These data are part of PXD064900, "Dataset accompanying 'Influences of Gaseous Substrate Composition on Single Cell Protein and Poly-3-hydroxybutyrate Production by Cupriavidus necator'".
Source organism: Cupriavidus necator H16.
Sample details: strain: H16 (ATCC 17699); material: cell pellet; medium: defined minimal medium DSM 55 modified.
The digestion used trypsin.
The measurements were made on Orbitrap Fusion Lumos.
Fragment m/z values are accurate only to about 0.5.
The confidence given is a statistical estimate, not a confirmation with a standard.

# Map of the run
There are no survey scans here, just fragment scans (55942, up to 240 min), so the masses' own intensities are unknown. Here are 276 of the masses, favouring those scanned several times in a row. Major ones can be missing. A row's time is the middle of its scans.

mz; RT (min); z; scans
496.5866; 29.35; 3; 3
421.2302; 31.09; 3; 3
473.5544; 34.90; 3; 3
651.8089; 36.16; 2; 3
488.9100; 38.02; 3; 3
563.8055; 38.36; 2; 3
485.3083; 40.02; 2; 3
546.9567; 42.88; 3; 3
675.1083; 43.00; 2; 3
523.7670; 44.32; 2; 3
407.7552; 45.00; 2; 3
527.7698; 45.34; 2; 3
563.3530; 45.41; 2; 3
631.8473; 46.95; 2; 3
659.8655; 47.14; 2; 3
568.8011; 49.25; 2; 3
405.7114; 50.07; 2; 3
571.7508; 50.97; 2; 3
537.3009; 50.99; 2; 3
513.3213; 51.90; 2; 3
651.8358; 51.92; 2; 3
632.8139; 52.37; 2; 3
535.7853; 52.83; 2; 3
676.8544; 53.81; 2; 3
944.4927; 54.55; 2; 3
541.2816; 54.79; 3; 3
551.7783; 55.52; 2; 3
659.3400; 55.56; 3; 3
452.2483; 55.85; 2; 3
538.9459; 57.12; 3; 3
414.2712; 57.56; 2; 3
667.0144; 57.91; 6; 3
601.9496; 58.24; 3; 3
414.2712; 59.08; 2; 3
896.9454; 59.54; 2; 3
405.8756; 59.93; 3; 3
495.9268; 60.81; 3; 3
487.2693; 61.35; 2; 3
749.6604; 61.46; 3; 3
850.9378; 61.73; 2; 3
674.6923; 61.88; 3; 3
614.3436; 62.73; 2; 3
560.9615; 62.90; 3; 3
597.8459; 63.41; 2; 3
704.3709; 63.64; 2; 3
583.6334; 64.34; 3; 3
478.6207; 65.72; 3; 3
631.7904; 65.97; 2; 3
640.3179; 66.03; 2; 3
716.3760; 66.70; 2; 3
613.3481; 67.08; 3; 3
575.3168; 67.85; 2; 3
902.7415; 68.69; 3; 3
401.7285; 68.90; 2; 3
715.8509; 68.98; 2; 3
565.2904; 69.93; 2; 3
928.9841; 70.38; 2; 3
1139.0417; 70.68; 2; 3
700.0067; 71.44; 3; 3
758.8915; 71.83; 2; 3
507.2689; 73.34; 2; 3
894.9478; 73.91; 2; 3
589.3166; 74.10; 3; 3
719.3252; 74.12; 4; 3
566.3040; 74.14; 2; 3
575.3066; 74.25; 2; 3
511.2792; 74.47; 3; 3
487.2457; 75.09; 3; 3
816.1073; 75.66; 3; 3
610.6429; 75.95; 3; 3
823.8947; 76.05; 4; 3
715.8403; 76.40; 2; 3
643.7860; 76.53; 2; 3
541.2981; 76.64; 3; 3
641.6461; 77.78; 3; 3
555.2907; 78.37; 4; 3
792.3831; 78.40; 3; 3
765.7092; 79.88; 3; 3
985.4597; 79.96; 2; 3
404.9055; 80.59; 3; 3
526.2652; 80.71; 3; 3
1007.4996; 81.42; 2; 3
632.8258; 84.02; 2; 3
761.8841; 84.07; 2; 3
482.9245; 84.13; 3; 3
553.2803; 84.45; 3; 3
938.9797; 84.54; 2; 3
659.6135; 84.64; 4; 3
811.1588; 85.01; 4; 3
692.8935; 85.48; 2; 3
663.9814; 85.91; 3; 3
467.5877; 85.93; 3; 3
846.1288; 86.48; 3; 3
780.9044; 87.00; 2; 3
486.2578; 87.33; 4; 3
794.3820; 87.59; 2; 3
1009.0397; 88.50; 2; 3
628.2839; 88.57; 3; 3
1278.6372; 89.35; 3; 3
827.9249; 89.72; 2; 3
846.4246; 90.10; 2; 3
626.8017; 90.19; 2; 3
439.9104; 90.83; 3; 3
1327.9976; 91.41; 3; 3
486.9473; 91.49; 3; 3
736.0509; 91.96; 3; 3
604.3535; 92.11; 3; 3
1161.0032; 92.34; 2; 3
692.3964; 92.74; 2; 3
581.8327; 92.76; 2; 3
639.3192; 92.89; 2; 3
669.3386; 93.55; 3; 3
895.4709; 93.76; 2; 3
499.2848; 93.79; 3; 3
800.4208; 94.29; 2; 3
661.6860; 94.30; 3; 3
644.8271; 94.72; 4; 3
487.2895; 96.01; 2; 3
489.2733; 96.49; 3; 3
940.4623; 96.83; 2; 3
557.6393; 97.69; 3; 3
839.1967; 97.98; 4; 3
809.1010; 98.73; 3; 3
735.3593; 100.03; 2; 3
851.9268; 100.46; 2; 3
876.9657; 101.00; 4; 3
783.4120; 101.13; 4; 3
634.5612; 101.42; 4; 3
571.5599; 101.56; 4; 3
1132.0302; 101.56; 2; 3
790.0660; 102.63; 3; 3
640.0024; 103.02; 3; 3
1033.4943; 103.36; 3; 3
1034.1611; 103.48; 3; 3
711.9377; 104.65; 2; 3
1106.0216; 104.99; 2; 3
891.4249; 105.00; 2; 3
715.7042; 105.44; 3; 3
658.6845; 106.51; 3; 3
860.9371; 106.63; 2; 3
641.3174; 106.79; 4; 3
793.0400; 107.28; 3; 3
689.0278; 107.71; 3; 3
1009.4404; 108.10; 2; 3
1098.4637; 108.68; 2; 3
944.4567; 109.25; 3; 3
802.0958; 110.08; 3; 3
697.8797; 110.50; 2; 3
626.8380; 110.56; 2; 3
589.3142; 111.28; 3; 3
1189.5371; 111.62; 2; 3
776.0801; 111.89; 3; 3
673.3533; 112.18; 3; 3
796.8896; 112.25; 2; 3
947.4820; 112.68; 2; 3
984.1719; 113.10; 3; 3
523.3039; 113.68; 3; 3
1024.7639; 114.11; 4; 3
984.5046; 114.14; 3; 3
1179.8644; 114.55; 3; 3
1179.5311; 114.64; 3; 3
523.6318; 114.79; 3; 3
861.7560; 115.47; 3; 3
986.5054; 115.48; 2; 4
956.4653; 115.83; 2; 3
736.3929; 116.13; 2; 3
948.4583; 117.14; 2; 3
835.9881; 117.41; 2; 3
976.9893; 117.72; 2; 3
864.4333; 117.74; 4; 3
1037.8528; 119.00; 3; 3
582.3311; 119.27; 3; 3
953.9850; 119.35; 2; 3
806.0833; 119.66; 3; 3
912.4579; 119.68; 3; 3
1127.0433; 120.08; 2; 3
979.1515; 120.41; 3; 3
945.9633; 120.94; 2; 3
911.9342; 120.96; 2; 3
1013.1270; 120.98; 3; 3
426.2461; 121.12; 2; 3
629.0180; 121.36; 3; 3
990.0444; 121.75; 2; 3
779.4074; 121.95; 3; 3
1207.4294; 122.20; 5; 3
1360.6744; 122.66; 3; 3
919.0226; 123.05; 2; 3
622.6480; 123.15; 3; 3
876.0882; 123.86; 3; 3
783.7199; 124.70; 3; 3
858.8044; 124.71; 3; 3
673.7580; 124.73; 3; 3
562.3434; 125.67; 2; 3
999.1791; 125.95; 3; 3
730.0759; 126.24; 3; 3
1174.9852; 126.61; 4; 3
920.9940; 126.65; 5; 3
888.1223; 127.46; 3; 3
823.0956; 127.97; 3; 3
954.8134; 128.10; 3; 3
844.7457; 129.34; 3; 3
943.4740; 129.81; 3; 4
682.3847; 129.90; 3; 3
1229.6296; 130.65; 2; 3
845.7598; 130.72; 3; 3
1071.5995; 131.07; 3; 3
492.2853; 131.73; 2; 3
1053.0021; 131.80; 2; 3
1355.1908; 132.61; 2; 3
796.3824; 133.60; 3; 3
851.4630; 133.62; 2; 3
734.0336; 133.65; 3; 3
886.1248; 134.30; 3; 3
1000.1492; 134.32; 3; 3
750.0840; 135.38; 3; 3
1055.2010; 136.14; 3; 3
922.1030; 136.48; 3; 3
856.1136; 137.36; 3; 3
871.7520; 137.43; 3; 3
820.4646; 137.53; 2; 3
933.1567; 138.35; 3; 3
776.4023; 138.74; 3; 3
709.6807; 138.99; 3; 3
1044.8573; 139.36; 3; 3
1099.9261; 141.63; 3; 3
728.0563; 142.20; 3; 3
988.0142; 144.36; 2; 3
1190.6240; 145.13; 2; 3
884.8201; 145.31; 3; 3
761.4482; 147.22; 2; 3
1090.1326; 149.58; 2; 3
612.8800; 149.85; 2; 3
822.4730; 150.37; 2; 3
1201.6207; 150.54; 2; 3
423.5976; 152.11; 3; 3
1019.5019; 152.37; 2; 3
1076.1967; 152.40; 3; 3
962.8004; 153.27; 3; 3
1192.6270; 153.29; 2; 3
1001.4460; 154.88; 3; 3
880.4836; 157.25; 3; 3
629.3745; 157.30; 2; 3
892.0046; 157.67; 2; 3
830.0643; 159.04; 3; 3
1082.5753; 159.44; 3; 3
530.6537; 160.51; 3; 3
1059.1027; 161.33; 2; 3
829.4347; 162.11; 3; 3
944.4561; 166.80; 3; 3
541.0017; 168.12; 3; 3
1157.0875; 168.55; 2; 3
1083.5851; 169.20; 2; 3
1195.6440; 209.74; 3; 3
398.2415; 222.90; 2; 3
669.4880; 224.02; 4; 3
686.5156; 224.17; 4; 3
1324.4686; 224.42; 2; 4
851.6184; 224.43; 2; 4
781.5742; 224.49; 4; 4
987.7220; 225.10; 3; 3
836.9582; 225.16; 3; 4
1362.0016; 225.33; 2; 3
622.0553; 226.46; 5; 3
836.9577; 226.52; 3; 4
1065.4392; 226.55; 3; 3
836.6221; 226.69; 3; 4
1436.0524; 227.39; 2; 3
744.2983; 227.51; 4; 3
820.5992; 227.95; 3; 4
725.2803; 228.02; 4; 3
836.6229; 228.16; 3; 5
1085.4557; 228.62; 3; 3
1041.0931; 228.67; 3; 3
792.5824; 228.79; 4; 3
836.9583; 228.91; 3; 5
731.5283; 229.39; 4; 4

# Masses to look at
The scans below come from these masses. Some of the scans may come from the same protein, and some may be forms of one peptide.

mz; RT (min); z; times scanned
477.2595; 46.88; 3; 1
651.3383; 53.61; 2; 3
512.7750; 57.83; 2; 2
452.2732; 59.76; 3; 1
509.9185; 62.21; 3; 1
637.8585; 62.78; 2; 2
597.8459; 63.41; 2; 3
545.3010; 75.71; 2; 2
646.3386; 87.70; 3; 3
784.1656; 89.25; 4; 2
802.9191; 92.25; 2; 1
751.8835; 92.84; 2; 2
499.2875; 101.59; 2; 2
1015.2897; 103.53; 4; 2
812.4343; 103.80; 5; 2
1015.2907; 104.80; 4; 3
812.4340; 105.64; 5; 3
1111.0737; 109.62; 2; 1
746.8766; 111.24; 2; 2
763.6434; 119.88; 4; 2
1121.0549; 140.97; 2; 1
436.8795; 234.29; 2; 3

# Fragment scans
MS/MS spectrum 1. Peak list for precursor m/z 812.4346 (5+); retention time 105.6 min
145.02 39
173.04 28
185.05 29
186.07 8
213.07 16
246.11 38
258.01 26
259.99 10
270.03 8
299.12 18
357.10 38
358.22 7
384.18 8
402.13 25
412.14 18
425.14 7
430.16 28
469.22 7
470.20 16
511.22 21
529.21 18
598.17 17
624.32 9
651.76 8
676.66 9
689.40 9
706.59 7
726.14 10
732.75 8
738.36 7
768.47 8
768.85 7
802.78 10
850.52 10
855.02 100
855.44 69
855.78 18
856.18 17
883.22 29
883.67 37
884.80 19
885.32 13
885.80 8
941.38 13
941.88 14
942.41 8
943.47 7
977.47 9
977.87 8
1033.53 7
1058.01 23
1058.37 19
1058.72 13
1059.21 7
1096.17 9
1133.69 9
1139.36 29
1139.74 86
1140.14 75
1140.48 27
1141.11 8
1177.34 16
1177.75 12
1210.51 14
Ranked matches:
1) TASGIVIPDNAAEKPDQGEVLAIGPGKKDDKGNNIALDVK	0.90
Protein: Co-chaperonin GroES (groES, Q0KDR8)
Interpreted peaks:
a2	145.02
b2	173.04
y2	246.11
b3	259.99
b4-H2O	299.12
a5	402.13
b5-H2O	412.14
b5	430.16
b6-H2O	511.22
b6	529.21
b7-H2O	624.32
b15²⁺	732.75
b18²⁺	883.22
y20²⁺	1033.53
b32³⁺	1058.37
y33³⁺	1139.74
y34³⁺	1177.34
y35³⁺	1210.51

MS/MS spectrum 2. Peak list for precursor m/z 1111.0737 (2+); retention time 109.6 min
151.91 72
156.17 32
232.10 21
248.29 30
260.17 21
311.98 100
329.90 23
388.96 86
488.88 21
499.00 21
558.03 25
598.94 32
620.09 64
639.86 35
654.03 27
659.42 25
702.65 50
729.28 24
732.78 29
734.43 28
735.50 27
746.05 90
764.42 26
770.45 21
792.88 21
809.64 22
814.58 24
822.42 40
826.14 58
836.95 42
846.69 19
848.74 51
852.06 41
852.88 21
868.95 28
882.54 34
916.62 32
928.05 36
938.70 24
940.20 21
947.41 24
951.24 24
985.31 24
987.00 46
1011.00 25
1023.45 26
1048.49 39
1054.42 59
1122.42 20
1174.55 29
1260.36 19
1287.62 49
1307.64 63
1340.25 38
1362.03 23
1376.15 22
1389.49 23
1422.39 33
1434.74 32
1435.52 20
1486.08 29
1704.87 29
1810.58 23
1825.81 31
Ranked matches:
1) M(ox)QIQGNVFIVTGGASGLGAGTAR	0.90
Protein: 3-hydroxyacyl-CoA dehydrogenase (H16_A0602, Q0KE21)
Interpreted peaks:
a2	248.29
b3	388.96
b4-H2O	499.00
b7-NH3	770.45
y14	1174.55
y15	1287.62
y16	1434.74
y19	1704.87

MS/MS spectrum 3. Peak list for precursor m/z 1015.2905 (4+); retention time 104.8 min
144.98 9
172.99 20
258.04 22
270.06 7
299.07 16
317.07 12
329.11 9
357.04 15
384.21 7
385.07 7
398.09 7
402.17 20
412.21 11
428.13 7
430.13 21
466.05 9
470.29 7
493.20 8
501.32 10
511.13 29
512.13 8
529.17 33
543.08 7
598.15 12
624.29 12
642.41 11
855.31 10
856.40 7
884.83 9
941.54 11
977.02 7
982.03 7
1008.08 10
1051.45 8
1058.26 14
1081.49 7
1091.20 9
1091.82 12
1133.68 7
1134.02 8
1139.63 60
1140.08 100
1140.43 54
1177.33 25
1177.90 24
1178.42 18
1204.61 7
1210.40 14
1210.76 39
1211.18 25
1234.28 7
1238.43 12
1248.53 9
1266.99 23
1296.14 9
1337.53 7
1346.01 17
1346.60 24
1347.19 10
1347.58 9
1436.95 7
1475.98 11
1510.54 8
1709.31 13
The same neutral mass as scan 1, in a different charge state. Recurring here: scan 1's b2, b5, b6, b32³⁺, y33³⁺, y34³⁺ and y35³⁺.
Ranked matches:
1) TASGIVIPDNAAEKPDQGEVLAIGPGKKDDKGNNIALDVK	0.90
Protein: Co-chaperonin GroES (groES, Q0KDR8)
Interpreted peaks:
a2	144.98
b2	172.99
b4-H2O	299.07
b4	317.07
a5	402.17
b5-H2O	412.21
b5	430.13
a6	501.32
b6-H2O	511.13
b6-H2O M+1	512.13
b6	529.17
b7-H2O	624.29
b7	642.41
y17²⁺	884.83
y18²⁺	941.54
y19²⁺	977.02
b32³⁺	1058.26
y33-H2O³⁺	1133.68
y33³⁺	1140.08
y34³⁺	1177.33
y35³⁺	1210.76
y37³⁺	1266.99
y38³⁺	1296.14
y26²⁺	1346.60
b29²⁺	1436.95
y29²⁺	1510.54
y33²⁺	1709.31

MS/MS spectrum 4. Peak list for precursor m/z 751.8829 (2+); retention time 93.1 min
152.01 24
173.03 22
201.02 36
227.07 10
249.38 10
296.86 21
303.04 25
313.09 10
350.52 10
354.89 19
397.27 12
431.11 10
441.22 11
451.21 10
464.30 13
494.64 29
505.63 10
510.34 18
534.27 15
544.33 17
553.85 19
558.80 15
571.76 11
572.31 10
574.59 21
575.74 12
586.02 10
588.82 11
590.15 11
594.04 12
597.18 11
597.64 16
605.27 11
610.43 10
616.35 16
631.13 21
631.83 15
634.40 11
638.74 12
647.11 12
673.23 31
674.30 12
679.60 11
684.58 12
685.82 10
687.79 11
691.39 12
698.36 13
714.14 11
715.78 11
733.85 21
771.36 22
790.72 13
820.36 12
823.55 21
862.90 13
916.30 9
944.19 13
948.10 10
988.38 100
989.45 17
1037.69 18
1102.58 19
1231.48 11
Ranked matches:
1) SIAENPAFELGAGAR	0.99
Protein: Methyl-accepting chemotaxis protein (H16_B2295, Q0JYU7)
Interpreted peaks:
a2	173.03
b2	201.02
y3	303.04
y5	431.11
y10²⁺	494.64
y6	544.33
y12²⁺	616.35
y7	673.23
y7 M+1	674.30
y8	820.36
y10	988.38
y10 M+1	989.45
y11	1102.58
y12	1231.48

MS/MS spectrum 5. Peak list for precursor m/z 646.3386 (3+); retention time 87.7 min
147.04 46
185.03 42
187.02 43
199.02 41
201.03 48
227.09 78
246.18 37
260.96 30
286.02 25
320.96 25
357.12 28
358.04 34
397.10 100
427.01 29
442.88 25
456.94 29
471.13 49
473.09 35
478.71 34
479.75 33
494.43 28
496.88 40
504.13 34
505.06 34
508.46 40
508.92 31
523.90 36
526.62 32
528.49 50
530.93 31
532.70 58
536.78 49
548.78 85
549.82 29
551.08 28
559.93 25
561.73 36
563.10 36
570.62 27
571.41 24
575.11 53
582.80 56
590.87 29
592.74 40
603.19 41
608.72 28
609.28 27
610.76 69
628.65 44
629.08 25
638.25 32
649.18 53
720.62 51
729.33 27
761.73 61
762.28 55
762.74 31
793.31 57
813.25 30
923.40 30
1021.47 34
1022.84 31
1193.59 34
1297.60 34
Ranked matches:
1) EALTPEFKEYQQQVVK	0.95
Protein: Serine hydroxymethyltransferase (glyA, Q0K7W0)
Interpreted peaks:
y1	147.04
b2	201.03
y2	246.18
a3	286.02
y10-H2O³⁺	427.01
y4	473.09
b5-H2O	494.43
y12³⁺	508.46
y10²⁺	649.18
y6	729.33
y12²⁺	761.73
y8	1021.47

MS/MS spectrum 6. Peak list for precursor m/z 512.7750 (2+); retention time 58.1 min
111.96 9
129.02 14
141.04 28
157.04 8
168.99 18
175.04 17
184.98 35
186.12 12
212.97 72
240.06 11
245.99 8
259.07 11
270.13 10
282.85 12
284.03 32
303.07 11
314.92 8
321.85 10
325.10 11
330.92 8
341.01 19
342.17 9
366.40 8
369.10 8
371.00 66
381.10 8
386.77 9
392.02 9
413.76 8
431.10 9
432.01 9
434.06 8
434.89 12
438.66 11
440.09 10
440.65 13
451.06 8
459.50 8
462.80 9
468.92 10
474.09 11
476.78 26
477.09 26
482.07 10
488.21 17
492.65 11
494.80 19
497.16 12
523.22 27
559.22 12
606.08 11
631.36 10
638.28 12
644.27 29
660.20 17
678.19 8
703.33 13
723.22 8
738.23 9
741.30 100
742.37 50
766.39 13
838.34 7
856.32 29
Ranked matches:
1) APDPGVELAR	0.99
Protein: Indole-3-glycerol phosphate synthase (trpC, Q0K6I0)
Interpreted peaks:
a2	141.04
y1-H2O	157.04
b2	168.99
y1	175.04
y2	245.99
b3	284.03
y7²⁺	371.00
b4	381.10
y4	488.21
y6	644.27
y7-H2O	723.22
y7	741.30
y7 M+1	742.37
y8-H2O	838.34
y8	856.32

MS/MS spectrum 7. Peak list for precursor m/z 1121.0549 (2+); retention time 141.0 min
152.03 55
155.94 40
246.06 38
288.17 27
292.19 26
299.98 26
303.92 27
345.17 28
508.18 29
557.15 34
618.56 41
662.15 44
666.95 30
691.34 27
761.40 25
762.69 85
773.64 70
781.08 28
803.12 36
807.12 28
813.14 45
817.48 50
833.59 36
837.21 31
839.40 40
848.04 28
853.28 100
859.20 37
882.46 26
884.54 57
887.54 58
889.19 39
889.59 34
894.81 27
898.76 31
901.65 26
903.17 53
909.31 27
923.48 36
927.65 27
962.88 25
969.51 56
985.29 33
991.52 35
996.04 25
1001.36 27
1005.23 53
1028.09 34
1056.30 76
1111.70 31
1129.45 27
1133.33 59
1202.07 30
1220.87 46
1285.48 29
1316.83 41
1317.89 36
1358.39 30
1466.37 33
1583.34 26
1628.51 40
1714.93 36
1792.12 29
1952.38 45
Ranked matches: none found

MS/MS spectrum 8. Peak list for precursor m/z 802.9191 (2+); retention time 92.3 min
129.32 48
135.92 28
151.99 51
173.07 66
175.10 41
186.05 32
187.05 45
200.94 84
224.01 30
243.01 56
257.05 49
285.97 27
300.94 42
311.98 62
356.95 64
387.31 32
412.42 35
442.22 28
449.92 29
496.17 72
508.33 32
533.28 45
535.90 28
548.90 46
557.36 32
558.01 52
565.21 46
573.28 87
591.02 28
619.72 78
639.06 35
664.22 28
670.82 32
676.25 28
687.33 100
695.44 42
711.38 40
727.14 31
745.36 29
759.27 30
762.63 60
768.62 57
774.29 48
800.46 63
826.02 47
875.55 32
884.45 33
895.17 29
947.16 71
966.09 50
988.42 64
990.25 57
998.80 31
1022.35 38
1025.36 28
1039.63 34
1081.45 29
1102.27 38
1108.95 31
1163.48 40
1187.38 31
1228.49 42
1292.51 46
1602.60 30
Ranked matches:
1) SIIENTM(ox)LNGEVIR	0.99
Protein: 3-hydroxyacyl-CoA dehydrogenase (H16_A0602, Q0KE21)
Interpreted peaks:
a2	173.07
y1	175.10
b2	200.94
y3	387.31
b5	557.36
y5	573.28
y6	687.33
y13²⁺	759.27
y7	800.46

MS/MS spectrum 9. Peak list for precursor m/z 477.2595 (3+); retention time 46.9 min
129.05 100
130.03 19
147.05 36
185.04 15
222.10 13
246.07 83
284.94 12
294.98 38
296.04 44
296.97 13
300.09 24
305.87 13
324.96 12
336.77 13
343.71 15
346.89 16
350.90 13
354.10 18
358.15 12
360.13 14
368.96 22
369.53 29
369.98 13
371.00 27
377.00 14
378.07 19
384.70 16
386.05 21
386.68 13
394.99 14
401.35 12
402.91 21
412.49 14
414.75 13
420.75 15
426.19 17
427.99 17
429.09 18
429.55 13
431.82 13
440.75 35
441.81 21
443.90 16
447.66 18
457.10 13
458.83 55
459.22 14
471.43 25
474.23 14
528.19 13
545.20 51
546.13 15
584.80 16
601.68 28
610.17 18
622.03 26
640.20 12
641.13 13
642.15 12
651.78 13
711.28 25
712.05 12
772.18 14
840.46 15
Ranked matches:
1) KDDKGNNIALDVK	0.99
Protein: Co-chaperonin GroES (groES, Q0KDR8)
Interpreted peaks:
y1-H2O	129.05
y1	147.05
y2	246.07
b8³⁺	296.04
y7²⁺ or b7²⁺	386.68
y8²⁺	443.90
p-H2O³⁺	471.43
y4	474.23
y5	545.20
y5 M+1	546.13
b7 or y7	772.18

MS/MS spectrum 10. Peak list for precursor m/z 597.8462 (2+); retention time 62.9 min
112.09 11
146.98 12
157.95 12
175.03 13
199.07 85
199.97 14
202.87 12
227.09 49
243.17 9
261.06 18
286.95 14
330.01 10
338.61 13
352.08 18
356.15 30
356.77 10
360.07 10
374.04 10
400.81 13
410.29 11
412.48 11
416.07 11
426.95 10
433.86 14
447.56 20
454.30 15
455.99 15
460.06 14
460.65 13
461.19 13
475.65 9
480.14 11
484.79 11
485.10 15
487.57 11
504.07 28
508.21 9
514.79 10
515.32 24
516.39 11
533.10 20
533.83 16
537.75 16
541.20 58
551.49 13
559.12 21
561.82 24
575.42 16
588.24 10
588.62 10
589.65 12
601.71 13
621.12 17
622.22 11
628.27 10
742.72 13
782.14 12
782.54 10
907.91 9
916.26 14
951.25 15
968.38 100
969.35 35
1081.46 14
Ranked matches:
1) ILGEAHITVNK	0.99
Protein: Serine hydroxymethyltransferase (glyA, Q0K7W0)
Interpreted peaks:
y1	146.98
a2	199.07
b2	227.09
y2	261.06
y6²⁺	356.15
y3	360.07
y9²⁺	484.79
y10²⁺	541.20
p-H2O²⁺	588.62
b6	621.12
y7	782.54
y9	968.38
y9 M+1	969.35
y10	1081.46

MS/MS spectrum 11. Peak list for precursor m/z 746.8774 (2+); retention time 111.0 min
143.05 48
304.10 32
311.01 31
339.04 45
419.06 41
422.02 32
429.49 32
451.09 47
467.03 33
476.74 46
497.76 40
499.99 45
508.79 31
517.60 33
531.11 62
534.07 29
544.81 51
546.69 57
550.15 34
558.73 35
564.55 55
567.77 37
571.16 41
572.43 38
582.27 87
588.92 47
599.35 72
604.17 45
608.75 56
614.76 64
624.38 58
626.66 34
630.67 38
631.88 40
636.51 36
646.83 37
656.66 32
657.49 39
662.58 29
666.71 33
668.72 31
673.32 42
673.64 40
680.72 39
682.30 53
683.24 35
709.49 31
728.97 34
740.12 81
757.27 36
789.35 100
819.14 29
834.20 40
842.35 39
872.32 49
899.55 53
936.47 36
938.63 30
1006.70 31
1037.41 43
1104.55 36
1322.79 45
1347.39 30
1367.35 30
Ranked matches:
1) GLGLDTM(ox)AGPLFER	0.99
Protein: Methyl-accepting chemotaxis protein (H16_B2295, Q0JYU7)
Interpreted peaks:
a2	143.05
y2	304.10
y3	451.09
y7	789.35
y8	936.47
y9	1037.41
y12	1322.79

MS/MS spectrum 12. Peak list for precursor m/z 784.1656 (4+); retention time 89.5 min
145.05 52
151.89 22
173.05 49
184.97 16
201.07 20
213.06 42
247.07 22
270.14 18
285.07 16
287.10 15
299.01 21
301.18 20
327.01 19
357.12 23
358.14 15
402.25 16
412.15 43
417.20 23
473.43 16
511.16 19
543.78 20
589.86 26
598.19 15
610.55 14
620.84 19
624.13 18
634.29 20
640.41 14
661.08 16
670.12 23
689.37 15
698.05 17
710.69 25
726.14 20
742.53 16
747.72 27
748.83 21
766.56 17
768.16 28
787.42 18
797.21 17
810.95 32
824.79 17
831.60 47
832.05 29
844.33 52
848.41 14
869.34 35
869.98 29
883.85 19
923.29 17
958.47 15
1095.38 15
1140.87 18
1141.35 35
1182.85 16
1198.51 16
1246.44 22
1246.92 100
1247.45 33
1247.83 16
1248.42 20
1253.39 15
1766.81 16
Compared with scan 3, the neutral mass is about 924.50 Da lighter. Recurring here: scan 3's b2. Moved by the same mass, divided by the ion's charge: scan 3's y33²⁺ to 1246.92 (y24²⁺ here), y33³⁺ to 831.60 (y24³⁺ here), y34³⁺ to 869.34 (y25³⁺ here).
Ranked matches:
1) TASGIVIPDNAAEKPDQGEVLAIGPGKKDDK	0.90
Protein: Co-chaperonin GroES (groES, Q0KDR8)
Interpreted peaks:
a2	145.05
b2	173.05
b4-H2O	299.01
b5-H2O	412.15
b6-H2O	511.16
y17³⁺	589.86
b7-H2O	624.13
y7	787.42
y24³⁺	831.60
y8	844.33
y25³⁺	869.34
y17²⁺	883.85
y22²⁺	1140.87
y11	1141.35
y23²⁺	1198.51
y24²⁺	1246.92
y17	1766.81

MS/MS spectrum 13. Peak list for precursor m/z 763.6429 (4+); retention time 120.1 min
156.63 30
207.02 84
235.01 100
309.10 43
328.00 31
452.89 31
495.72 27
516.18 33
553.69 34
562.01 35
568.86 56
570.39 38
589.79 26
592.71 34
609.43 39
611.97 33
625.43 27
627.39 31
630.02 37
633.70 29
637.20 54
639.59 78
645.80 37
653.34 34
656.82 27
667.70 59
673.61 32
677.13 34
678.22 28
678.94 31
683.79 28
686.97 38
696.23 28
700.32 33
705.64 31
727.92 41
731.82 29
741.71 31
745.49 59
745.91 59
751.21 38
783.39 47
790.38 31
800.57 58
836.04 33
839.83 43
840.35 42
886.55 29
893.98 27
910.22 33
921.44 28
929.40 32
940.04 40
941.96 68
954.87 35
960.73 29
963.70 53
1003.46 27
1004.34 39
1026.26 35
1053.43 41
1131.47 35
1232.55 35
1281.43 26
Ranked matches:
1) YAGQAVKVEGQELLVM(ox)REEDIM(ox)AVVNK	0.99
Protein: Co-chaperonin GroES (groES, Q0KDR8)
Interpreted peaks:
a2	207.02
b2	235.01
b18³⁺	673.61
y6	677.13
y17³⁺	683.79
y19³⁺	745.91
y13²⁺	783.39
y7	790.38
y14²⁺	839.83
y25³⁺	940.04
y16²⁺	960.73
y26³⁺	963.70
b10	1003.46
y18²⁺	1053.43
b20²⁺ or b11	1131.47
y22²⁺	1281.43

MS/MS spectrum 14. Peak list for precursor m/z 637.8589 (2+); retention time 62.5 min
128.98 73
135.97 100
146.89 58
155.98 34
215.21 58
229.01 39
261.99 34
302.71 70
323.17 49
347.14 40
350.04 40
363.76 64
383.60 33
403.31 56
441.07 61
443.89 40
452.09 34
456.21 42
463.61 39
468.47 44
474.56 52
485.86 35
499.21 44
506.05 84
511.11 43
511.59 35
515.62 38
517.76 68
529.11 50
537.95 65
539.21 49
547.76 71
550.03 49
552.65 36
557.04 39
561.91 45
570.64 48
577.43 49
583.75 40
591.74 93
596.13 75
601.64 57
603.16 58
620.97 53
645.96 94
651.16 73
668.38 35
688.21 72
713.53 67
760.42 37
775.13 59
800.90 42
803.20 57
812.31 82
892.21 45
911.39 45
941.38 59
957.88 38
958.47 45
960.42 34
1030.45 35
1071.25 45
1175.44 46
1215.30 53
Ranked matches:
1) VSFEVVQGPKGK	0.65
Protein: Cold shock-like protein CspA (H16_A3054, Q0K792), if the peptide is right
Interpreted peaks:
y1-H2O	128.98
y1	146.89
y7	713.53
y8	812.31
y9	941.38
y11	1175.44

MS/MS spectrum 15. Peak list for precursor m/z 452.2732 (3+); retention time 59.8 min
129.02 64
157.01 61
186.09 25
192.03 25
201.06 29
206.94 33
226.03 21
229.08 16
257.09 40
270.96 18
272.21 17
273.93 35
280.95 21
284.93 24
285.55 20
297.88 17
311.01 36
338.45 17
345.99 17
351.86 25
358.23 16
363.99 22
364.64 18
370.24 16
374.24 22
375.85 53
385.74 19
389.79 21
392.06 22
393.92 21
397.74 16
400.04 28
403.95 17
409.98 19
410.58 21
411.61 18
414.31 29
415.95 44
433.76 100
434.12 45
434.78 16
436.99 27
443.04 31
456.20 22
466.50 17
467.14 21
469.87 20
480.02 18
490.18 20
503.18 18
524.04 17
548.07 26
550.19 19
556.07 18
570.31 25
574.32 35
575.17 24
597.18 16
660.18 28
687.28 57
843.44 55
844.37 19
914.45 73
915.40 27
Ranked matches:
1) IAAGQAGVIAEVKK	0.99
Protein: Indole-3-glycerol phosphate synthase (trpC, Q0K6I0)
Interpreted peaks:
y1-H2O	129.02
a2	157.01
y3	374.24
y7²⁺	393.92
y4	503.18
y11²⁺	550.19
y5	574.32
y6	687.28
y8	843.44
y8 M+1	844.37
y9	914.45
y9 M+1	915.40

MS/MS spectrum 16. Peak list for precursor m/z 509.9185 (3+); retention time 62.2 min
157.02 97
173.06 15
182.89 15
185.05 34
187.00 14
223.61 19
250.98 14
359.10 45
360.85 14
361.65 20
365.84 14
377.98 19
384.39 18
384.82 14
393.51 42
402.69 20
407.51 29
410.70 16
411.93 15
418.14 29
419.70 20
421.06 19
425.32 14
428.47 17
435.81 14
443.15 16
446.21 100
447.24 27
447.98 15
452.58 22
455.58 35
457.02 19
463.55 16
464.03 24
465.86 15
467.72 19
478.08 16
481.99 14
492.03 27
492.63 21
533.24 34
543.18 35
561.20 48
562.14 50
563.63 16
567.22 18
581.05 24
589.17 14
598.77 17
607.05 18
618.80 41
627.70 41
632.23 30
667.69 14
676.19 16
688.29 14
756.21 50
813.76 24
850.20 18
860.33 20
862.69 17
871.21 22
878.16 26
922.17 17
Ranked matches:
1) ELNHLSDSADSAIR	0.90
Protein: DUF883 domain-containing protein (H16_A0157, Q0KFB2)
Interpreted peaks:
y1-H2O	157.02
y3	359.10
y4	446.21
y4 M+1	447.24
y5	561.20
b5-H2O	589.17
b5	607.05
y6	632.23
b6-H2O	676.19

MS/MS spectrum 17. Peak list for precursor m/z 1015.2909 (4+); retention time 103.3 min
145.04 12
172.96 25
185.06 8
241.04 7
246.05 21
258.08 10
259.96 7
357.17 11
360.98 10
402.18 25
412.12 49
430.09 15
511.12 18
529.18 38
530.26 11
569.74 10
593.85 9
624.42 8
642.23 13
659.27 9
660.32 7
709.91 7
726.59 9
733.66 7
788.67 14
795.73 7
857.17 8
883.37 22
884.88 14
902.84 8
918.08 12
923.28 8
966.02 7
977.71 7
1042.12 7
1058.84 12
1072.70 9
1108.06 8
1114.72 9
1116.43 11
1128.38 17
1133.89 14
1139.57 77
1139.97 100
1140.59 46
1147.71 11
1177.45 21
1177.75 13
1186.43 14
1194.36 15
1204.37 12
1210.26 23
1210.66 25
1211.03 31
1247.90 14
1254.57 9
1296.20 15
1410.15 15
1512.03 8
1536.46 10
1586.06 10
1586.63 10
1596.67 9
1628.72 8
Same precursor as scan 3, but 2 min earlier. The peaks in common include scan 3's b5, b6, b7, y17²⁺, y33³⁺, y34³⁺, y35³⁺ and y38³⁺.
Ranked matches:
1) TASGIVIPDNAAEKPDQGEVLAIGPGKKDDKGNNIALDVK	0.90
Protein: Co-chaperonin GroES (groES, Q0KDR8)
Interpreted peaks:
a2	145.04
b2	172.96
y2	246.05
b3	259.96
y3	360.98
b5-H2O	412.12
b5	430.09
b6	529.18
b6 M+1	530.26
y11²⁺	593.85
b7	642.23
b18²⁺	883.37
y17²⁺	884.88
y33³⁺	1139.97
y22²⁺	1147.71
y34³⁺	1177.45
y11	1186.43
y35³⁺	1210.26
y36³⁺	1247.90
y38³⁺	1296.20
y27²⁺	1410.15
b32²⁺	1586.63
y15-H2O	1596.67

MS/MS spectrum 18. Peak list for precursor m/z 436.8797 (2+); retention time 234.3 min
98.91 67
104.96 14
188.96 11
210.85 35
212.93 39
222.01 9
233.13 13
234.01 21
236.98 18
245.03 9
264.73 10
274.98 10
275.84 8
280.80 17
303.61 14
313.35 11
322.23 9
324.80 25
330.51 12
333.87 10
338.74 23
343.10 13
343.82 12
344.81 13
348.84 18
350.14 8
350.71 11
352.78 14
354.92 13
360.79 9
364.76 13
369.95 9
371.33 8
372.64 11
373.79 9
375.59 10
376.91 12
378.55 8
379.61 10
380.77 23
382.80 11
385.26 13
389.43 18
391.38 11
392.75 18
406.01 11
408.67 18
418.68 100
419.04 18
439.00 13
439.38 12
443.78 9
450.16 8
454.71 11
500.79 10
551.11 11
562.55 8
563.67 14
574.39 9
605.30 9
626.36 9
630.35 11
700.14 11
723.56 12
Ranked matches: none found

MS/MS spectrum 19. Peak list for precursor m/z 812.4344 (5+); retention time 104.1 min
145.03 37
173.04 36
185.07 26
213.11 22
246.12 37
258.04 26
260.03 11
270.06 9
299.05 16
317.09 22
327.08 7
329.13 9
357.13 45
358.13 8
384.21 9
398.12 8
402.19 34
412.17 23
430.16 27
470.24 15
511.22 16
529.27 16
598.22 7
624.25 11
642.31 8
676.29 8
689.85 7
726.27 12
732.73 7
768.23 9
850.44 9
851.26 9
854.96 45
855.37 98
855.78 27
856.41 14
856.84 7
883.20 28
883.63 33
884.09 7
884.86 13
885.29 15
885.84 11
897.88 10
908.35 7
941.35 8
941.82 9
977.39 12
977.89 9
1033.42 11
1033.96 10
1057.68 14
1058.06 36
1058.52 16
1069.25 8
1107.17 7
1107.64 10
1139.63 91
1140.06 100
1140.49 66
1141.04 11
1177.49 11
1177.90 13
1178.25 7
Same precursor as scan 1, but 2 min earlier. Shared peaks include scan 1's b3, b5, b6, b15²⁺, b32³⁺, y2, y33³⁺ and y34³⁺.
Ranked matches:
1) TASGIVIPDNAAEKPDQGEVLAIGPGKKDDKGNNIALDVK	0.90
Protein: Co-chaperonin GroES (groES, Q0KDR8)
Interpreted peaks:
a2	145.03
b2	173.04
y2	246.12
b3	260.03
b4-H2O	299.05
b4	317.09
a5	402.19
b5-H2O	412.17
b5	430.16
b6-H2O	511.22
b6	529.27
b7-H2O	624.25
b7	642.31
b15²⁺	732.73
y26³⁺	897.88
y18²⁺	941.35
y20²⁺ or b31-H2O³⁺	1033.42
b32³⁺	1058.52
y31³⁺	1069.25
y32³⁺	1107.17
y33³⁺	1139.63
y34³⁺	1177.49

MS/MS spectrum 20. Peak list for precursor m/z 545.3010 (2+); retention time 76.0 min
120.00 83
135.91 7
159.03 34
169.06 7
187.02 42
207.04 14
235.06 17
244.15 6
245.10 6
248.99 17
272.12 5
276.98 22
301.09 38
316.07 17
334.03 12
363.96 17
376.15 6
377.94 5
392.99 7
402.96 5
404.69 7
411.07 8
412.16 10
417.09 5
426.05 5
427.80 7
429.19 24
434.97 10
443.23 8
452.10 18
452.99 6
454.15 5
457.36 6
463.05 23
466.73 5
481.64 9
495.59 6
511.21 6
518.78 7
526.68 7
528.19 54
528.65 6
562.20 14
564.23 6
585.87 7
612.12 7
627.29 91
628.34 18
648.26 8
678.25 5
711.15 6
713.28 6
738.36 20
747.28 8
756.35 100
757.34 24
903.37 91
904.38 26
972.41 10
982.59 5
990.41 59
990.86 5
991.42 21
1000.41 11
Ranked matches:
1) VSFEVVQGPK	0.99
Protein: Cold shock-like protein CspA (H16_A3054, Q0K792)
Interpreted peaks:
imm. F	120.00
a2	159.03
b2-H2O	169.06
b2	187.02
y2	244.15
y3	301.09
b3-H2O	316.07
b3	334.03
y4-H2O	411.07
y4-NH3	412.16
y4	429.19
y8²⁺	452.10
b4	463.05
y9²⁺	495.59
y5-NH3	511.21
y5	528.19
b5	562.20
y6	627.29
y6 M+1	628.34
y7-H2O	738.36
y7	756.35
y7 M+1	757.34
y8	903.37
y8 M+1	904.38
y9-H2O	972.41
y9	990.41

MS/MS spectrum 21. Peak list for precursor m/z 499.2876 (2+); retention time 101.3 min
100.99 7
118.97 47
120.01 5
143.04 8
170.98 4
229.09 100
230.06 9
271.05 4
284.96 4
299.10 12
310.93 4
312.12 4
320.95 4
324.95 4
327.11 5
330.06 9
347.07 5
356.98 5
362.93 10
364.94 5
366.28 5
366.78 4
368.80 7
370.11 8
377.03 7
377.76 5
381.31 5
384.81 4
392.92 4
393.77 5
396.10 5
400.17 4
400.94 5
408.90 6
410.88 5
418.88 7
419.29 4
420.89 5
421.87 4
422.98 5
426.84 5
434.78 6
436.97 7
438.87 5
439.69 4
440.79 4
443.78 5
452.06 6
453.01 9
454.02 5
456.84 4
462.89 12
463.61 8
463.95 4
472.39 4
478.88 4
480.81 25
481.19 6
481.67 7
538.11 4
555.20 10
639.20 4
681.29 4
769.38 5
Ranked matches:
1) GLQAANITPL	0.99
Protein: Cold shock-like protein CspA (H16_B2579, Q0JY13)
Interpreted peaks:
a2	143.04
b2	170.98
y2	229.09
a3	271.05
b3	299.10
y3	330.06
b4	370.11
b6	555.20
y7-H2O	681.29
b8	769.38

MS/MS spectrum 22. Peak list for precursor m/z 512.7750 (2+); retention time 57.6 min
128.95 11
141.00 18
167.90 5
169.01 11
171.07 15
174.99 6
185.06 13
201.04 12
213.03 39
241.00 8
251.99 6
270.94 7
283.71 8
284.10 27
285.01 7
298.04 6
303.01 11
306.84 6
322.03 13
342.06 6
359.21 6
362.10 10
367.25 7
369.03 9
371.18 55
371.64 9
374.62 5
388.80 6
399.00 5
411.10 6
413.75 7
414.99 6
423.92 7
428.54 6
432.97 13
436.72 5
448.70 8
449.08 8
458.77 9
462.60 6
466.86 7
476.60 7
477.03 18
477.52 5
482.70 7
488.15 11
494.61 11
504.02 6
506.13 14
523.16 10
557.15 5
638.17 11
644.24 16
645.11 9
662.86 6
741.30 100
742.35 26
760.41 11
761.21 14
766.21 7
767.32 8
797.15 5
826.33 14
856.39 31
The same precursor as scan 6. Recurring here: that scan's b2, b3, y1, y4, y6, y7, y7²⁺ and y8.
Ranked matches:
1) APDPGVELAR	0.99
Protein: Indole-3-glycerol phosphate synthase (trpC, Q0K6I0)
Interpreted peaks:
a2	141.00
b2	169.01
y1	174.99
b3	284.10
y3-NH3	342.06
y3	359.21
y7²⁺	371.18
y4	488.15
y6	644.24
y7	741.30
y7 M+1	742.35
b8-H2O	761.21
y8	856.39

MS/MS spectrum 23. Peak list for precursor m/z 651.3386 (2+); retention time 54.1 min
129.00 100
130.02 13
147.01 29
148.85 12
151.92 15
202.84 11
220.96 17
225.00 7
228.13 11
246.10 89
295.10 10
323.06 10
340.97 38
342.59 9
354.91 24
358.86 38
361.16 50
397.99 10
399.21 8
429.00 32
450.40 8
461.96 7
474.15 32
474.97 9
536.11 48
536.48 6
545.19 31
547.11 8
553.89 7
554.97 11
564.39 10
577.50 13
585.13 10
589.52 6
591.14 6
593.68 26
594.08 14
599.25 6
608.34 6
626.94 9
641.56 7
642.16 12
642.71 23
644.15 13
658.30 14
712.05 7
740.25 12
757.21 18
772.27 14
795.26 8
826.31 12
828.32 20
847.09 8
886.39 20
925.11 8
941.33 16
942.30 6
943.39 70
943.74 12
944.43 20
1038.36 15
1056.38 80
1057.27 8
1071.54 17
Compared with scan 9, the neutral mass is about 128.09 Da lighter. Recurring here: that scan's y1, y2, y4 and y5.
Ranked matches:
1) DDKGNNIALDVK	0.99
Protein: Co-chaperonin GroES (groES, Q0KDR8)
Interpreted peaks:
y1-H2O	129.00
y1	147.01
y2-H2O	228.13
y2	246.10
b3-H2O	340.97
b3	358.86
y3	361.16
b4-H2O	397.99
y4	474.15
y4 M+1	474.97
y10²⁺	536.11
y5	545.19
y11²⁺	593.68
p-H2O²⁺	642.16
b6	644.15
y6	658.30
b7-NH3	740.25
b7	757.21
y7	772.27
b8	828.32
y8	886.39
b9	941.33
b9 M+1	942.30
y9	943.39
b10-H2O	1038.36
b10	1056.38
b10 M+1	1057.27
y10	1071.54

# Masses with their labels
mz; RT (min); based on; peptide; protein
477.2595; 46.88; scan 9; KDDKGNNIALDVK; groES
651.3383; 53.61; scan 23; DDKGNNIALDVK; groES
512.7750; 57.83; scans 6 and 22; APDPGVELAR; trpC
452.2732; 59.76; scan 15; IAAGQAGVIAEVKK; trpC
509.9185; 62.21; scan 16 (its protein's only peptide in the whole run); ELNHLSDSADSAIR; DUF883 domain-containing protein (Q0KFB2) (rests on one peptide)
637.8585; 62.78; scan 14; VSFEVVQGPKGK (uncertain); Cold shock-like protein CspA (Q0K792), if the peptide is right
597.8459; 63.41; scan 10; ILGEAHITVNK; glyA
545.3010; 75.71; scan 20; VSFEVVQGPK; Cold shock-like protein CspA (Q0K792)
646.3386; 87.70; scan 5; EALTPEFKEYQQQVVK; glyA
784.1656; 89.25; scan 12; TASGIVIPDNAAEKPDQGEVLAIGPGKKDDK; groES
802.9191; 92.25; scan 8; SIIENTM(ox)LNGEVIR; 3-hydroxyacyl-CoA dehydrogenase (Q0KE21)
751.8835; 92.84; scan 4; SIAENPAFELGAGAR; Methyl-accepting chemotaxis protein (Q0JYU7)
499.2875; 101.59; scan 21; GLQAANITPL; Cold shock-like protein CspA (Q0JY13)
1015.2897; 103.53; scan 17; TASGIVIPDNAAEKPDQGEVLAIGPGKKDDKGNNIALDVK; groES
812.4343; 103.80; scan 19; TASGIVIPDNAAEKPDQGEVLAIGPGKKDDKGNNIALDVK; groES
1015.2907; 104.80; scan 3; TASGIVIPDNAAEKPDQGEVLAIGPGKKDDKGNNIALDVK; groES
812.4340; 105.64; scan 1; TASGIVIPDNAAEKPDQGEVLAIGPGKKDDKGNNIALDVK; groES
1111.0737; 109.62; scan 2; M(ox)QIQGNVFIVTGGASGLGAGTAR; 3-hydroxyacyl-CoA dehydrogenase (Q0KE21)
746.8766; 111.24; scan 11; GLGLDTM(ox)AGPLFER; Methyl-accepting chemotaxis protein (Q0JYU7)
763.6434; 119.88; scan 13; YAGQAVKVEGQELLVM(ox)REEDIM(ox)AVVNK; groES
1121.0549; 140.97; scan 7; not assigned; -
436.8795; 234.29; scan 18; not assigned; -

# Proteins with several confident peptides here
- Scans 1, 3, 9, 12, 13, 17, 19 and 23: 5 peptides of Co-chaperonin GroES (groES, Q0KDR8). These scans cover residues 21-60 and 70-96 of its 96 residues.
- Scans 2 and 8: 2 peptides of 3-hydroxyacyl-CoA dehydrogenase (H16_A0602, Q0KE21). These scans cover residues 1-23 and 229-242 of its 252 residues.
- Scans 4 and 11: 2 peptides of Methyl-accepting chemotaxis protein (H16_B2295, Q0JYU7). These scans cover residues 108-122 and 133-146 of its 649 residues.
- Scans 5 and 10: 2 peptides of Serine hydroxymethyltransferase (glyA, Q0K7W0). These scans cover residues 276-291 and 334-344 of its 415 residues.
- Scans 6, 15 and 22: 2 peptides of Indole-3-glycerol phosphate synthase (trpC, Q0K6I0). These scans cover residues 54-67 and 255-264 of its 267 residues.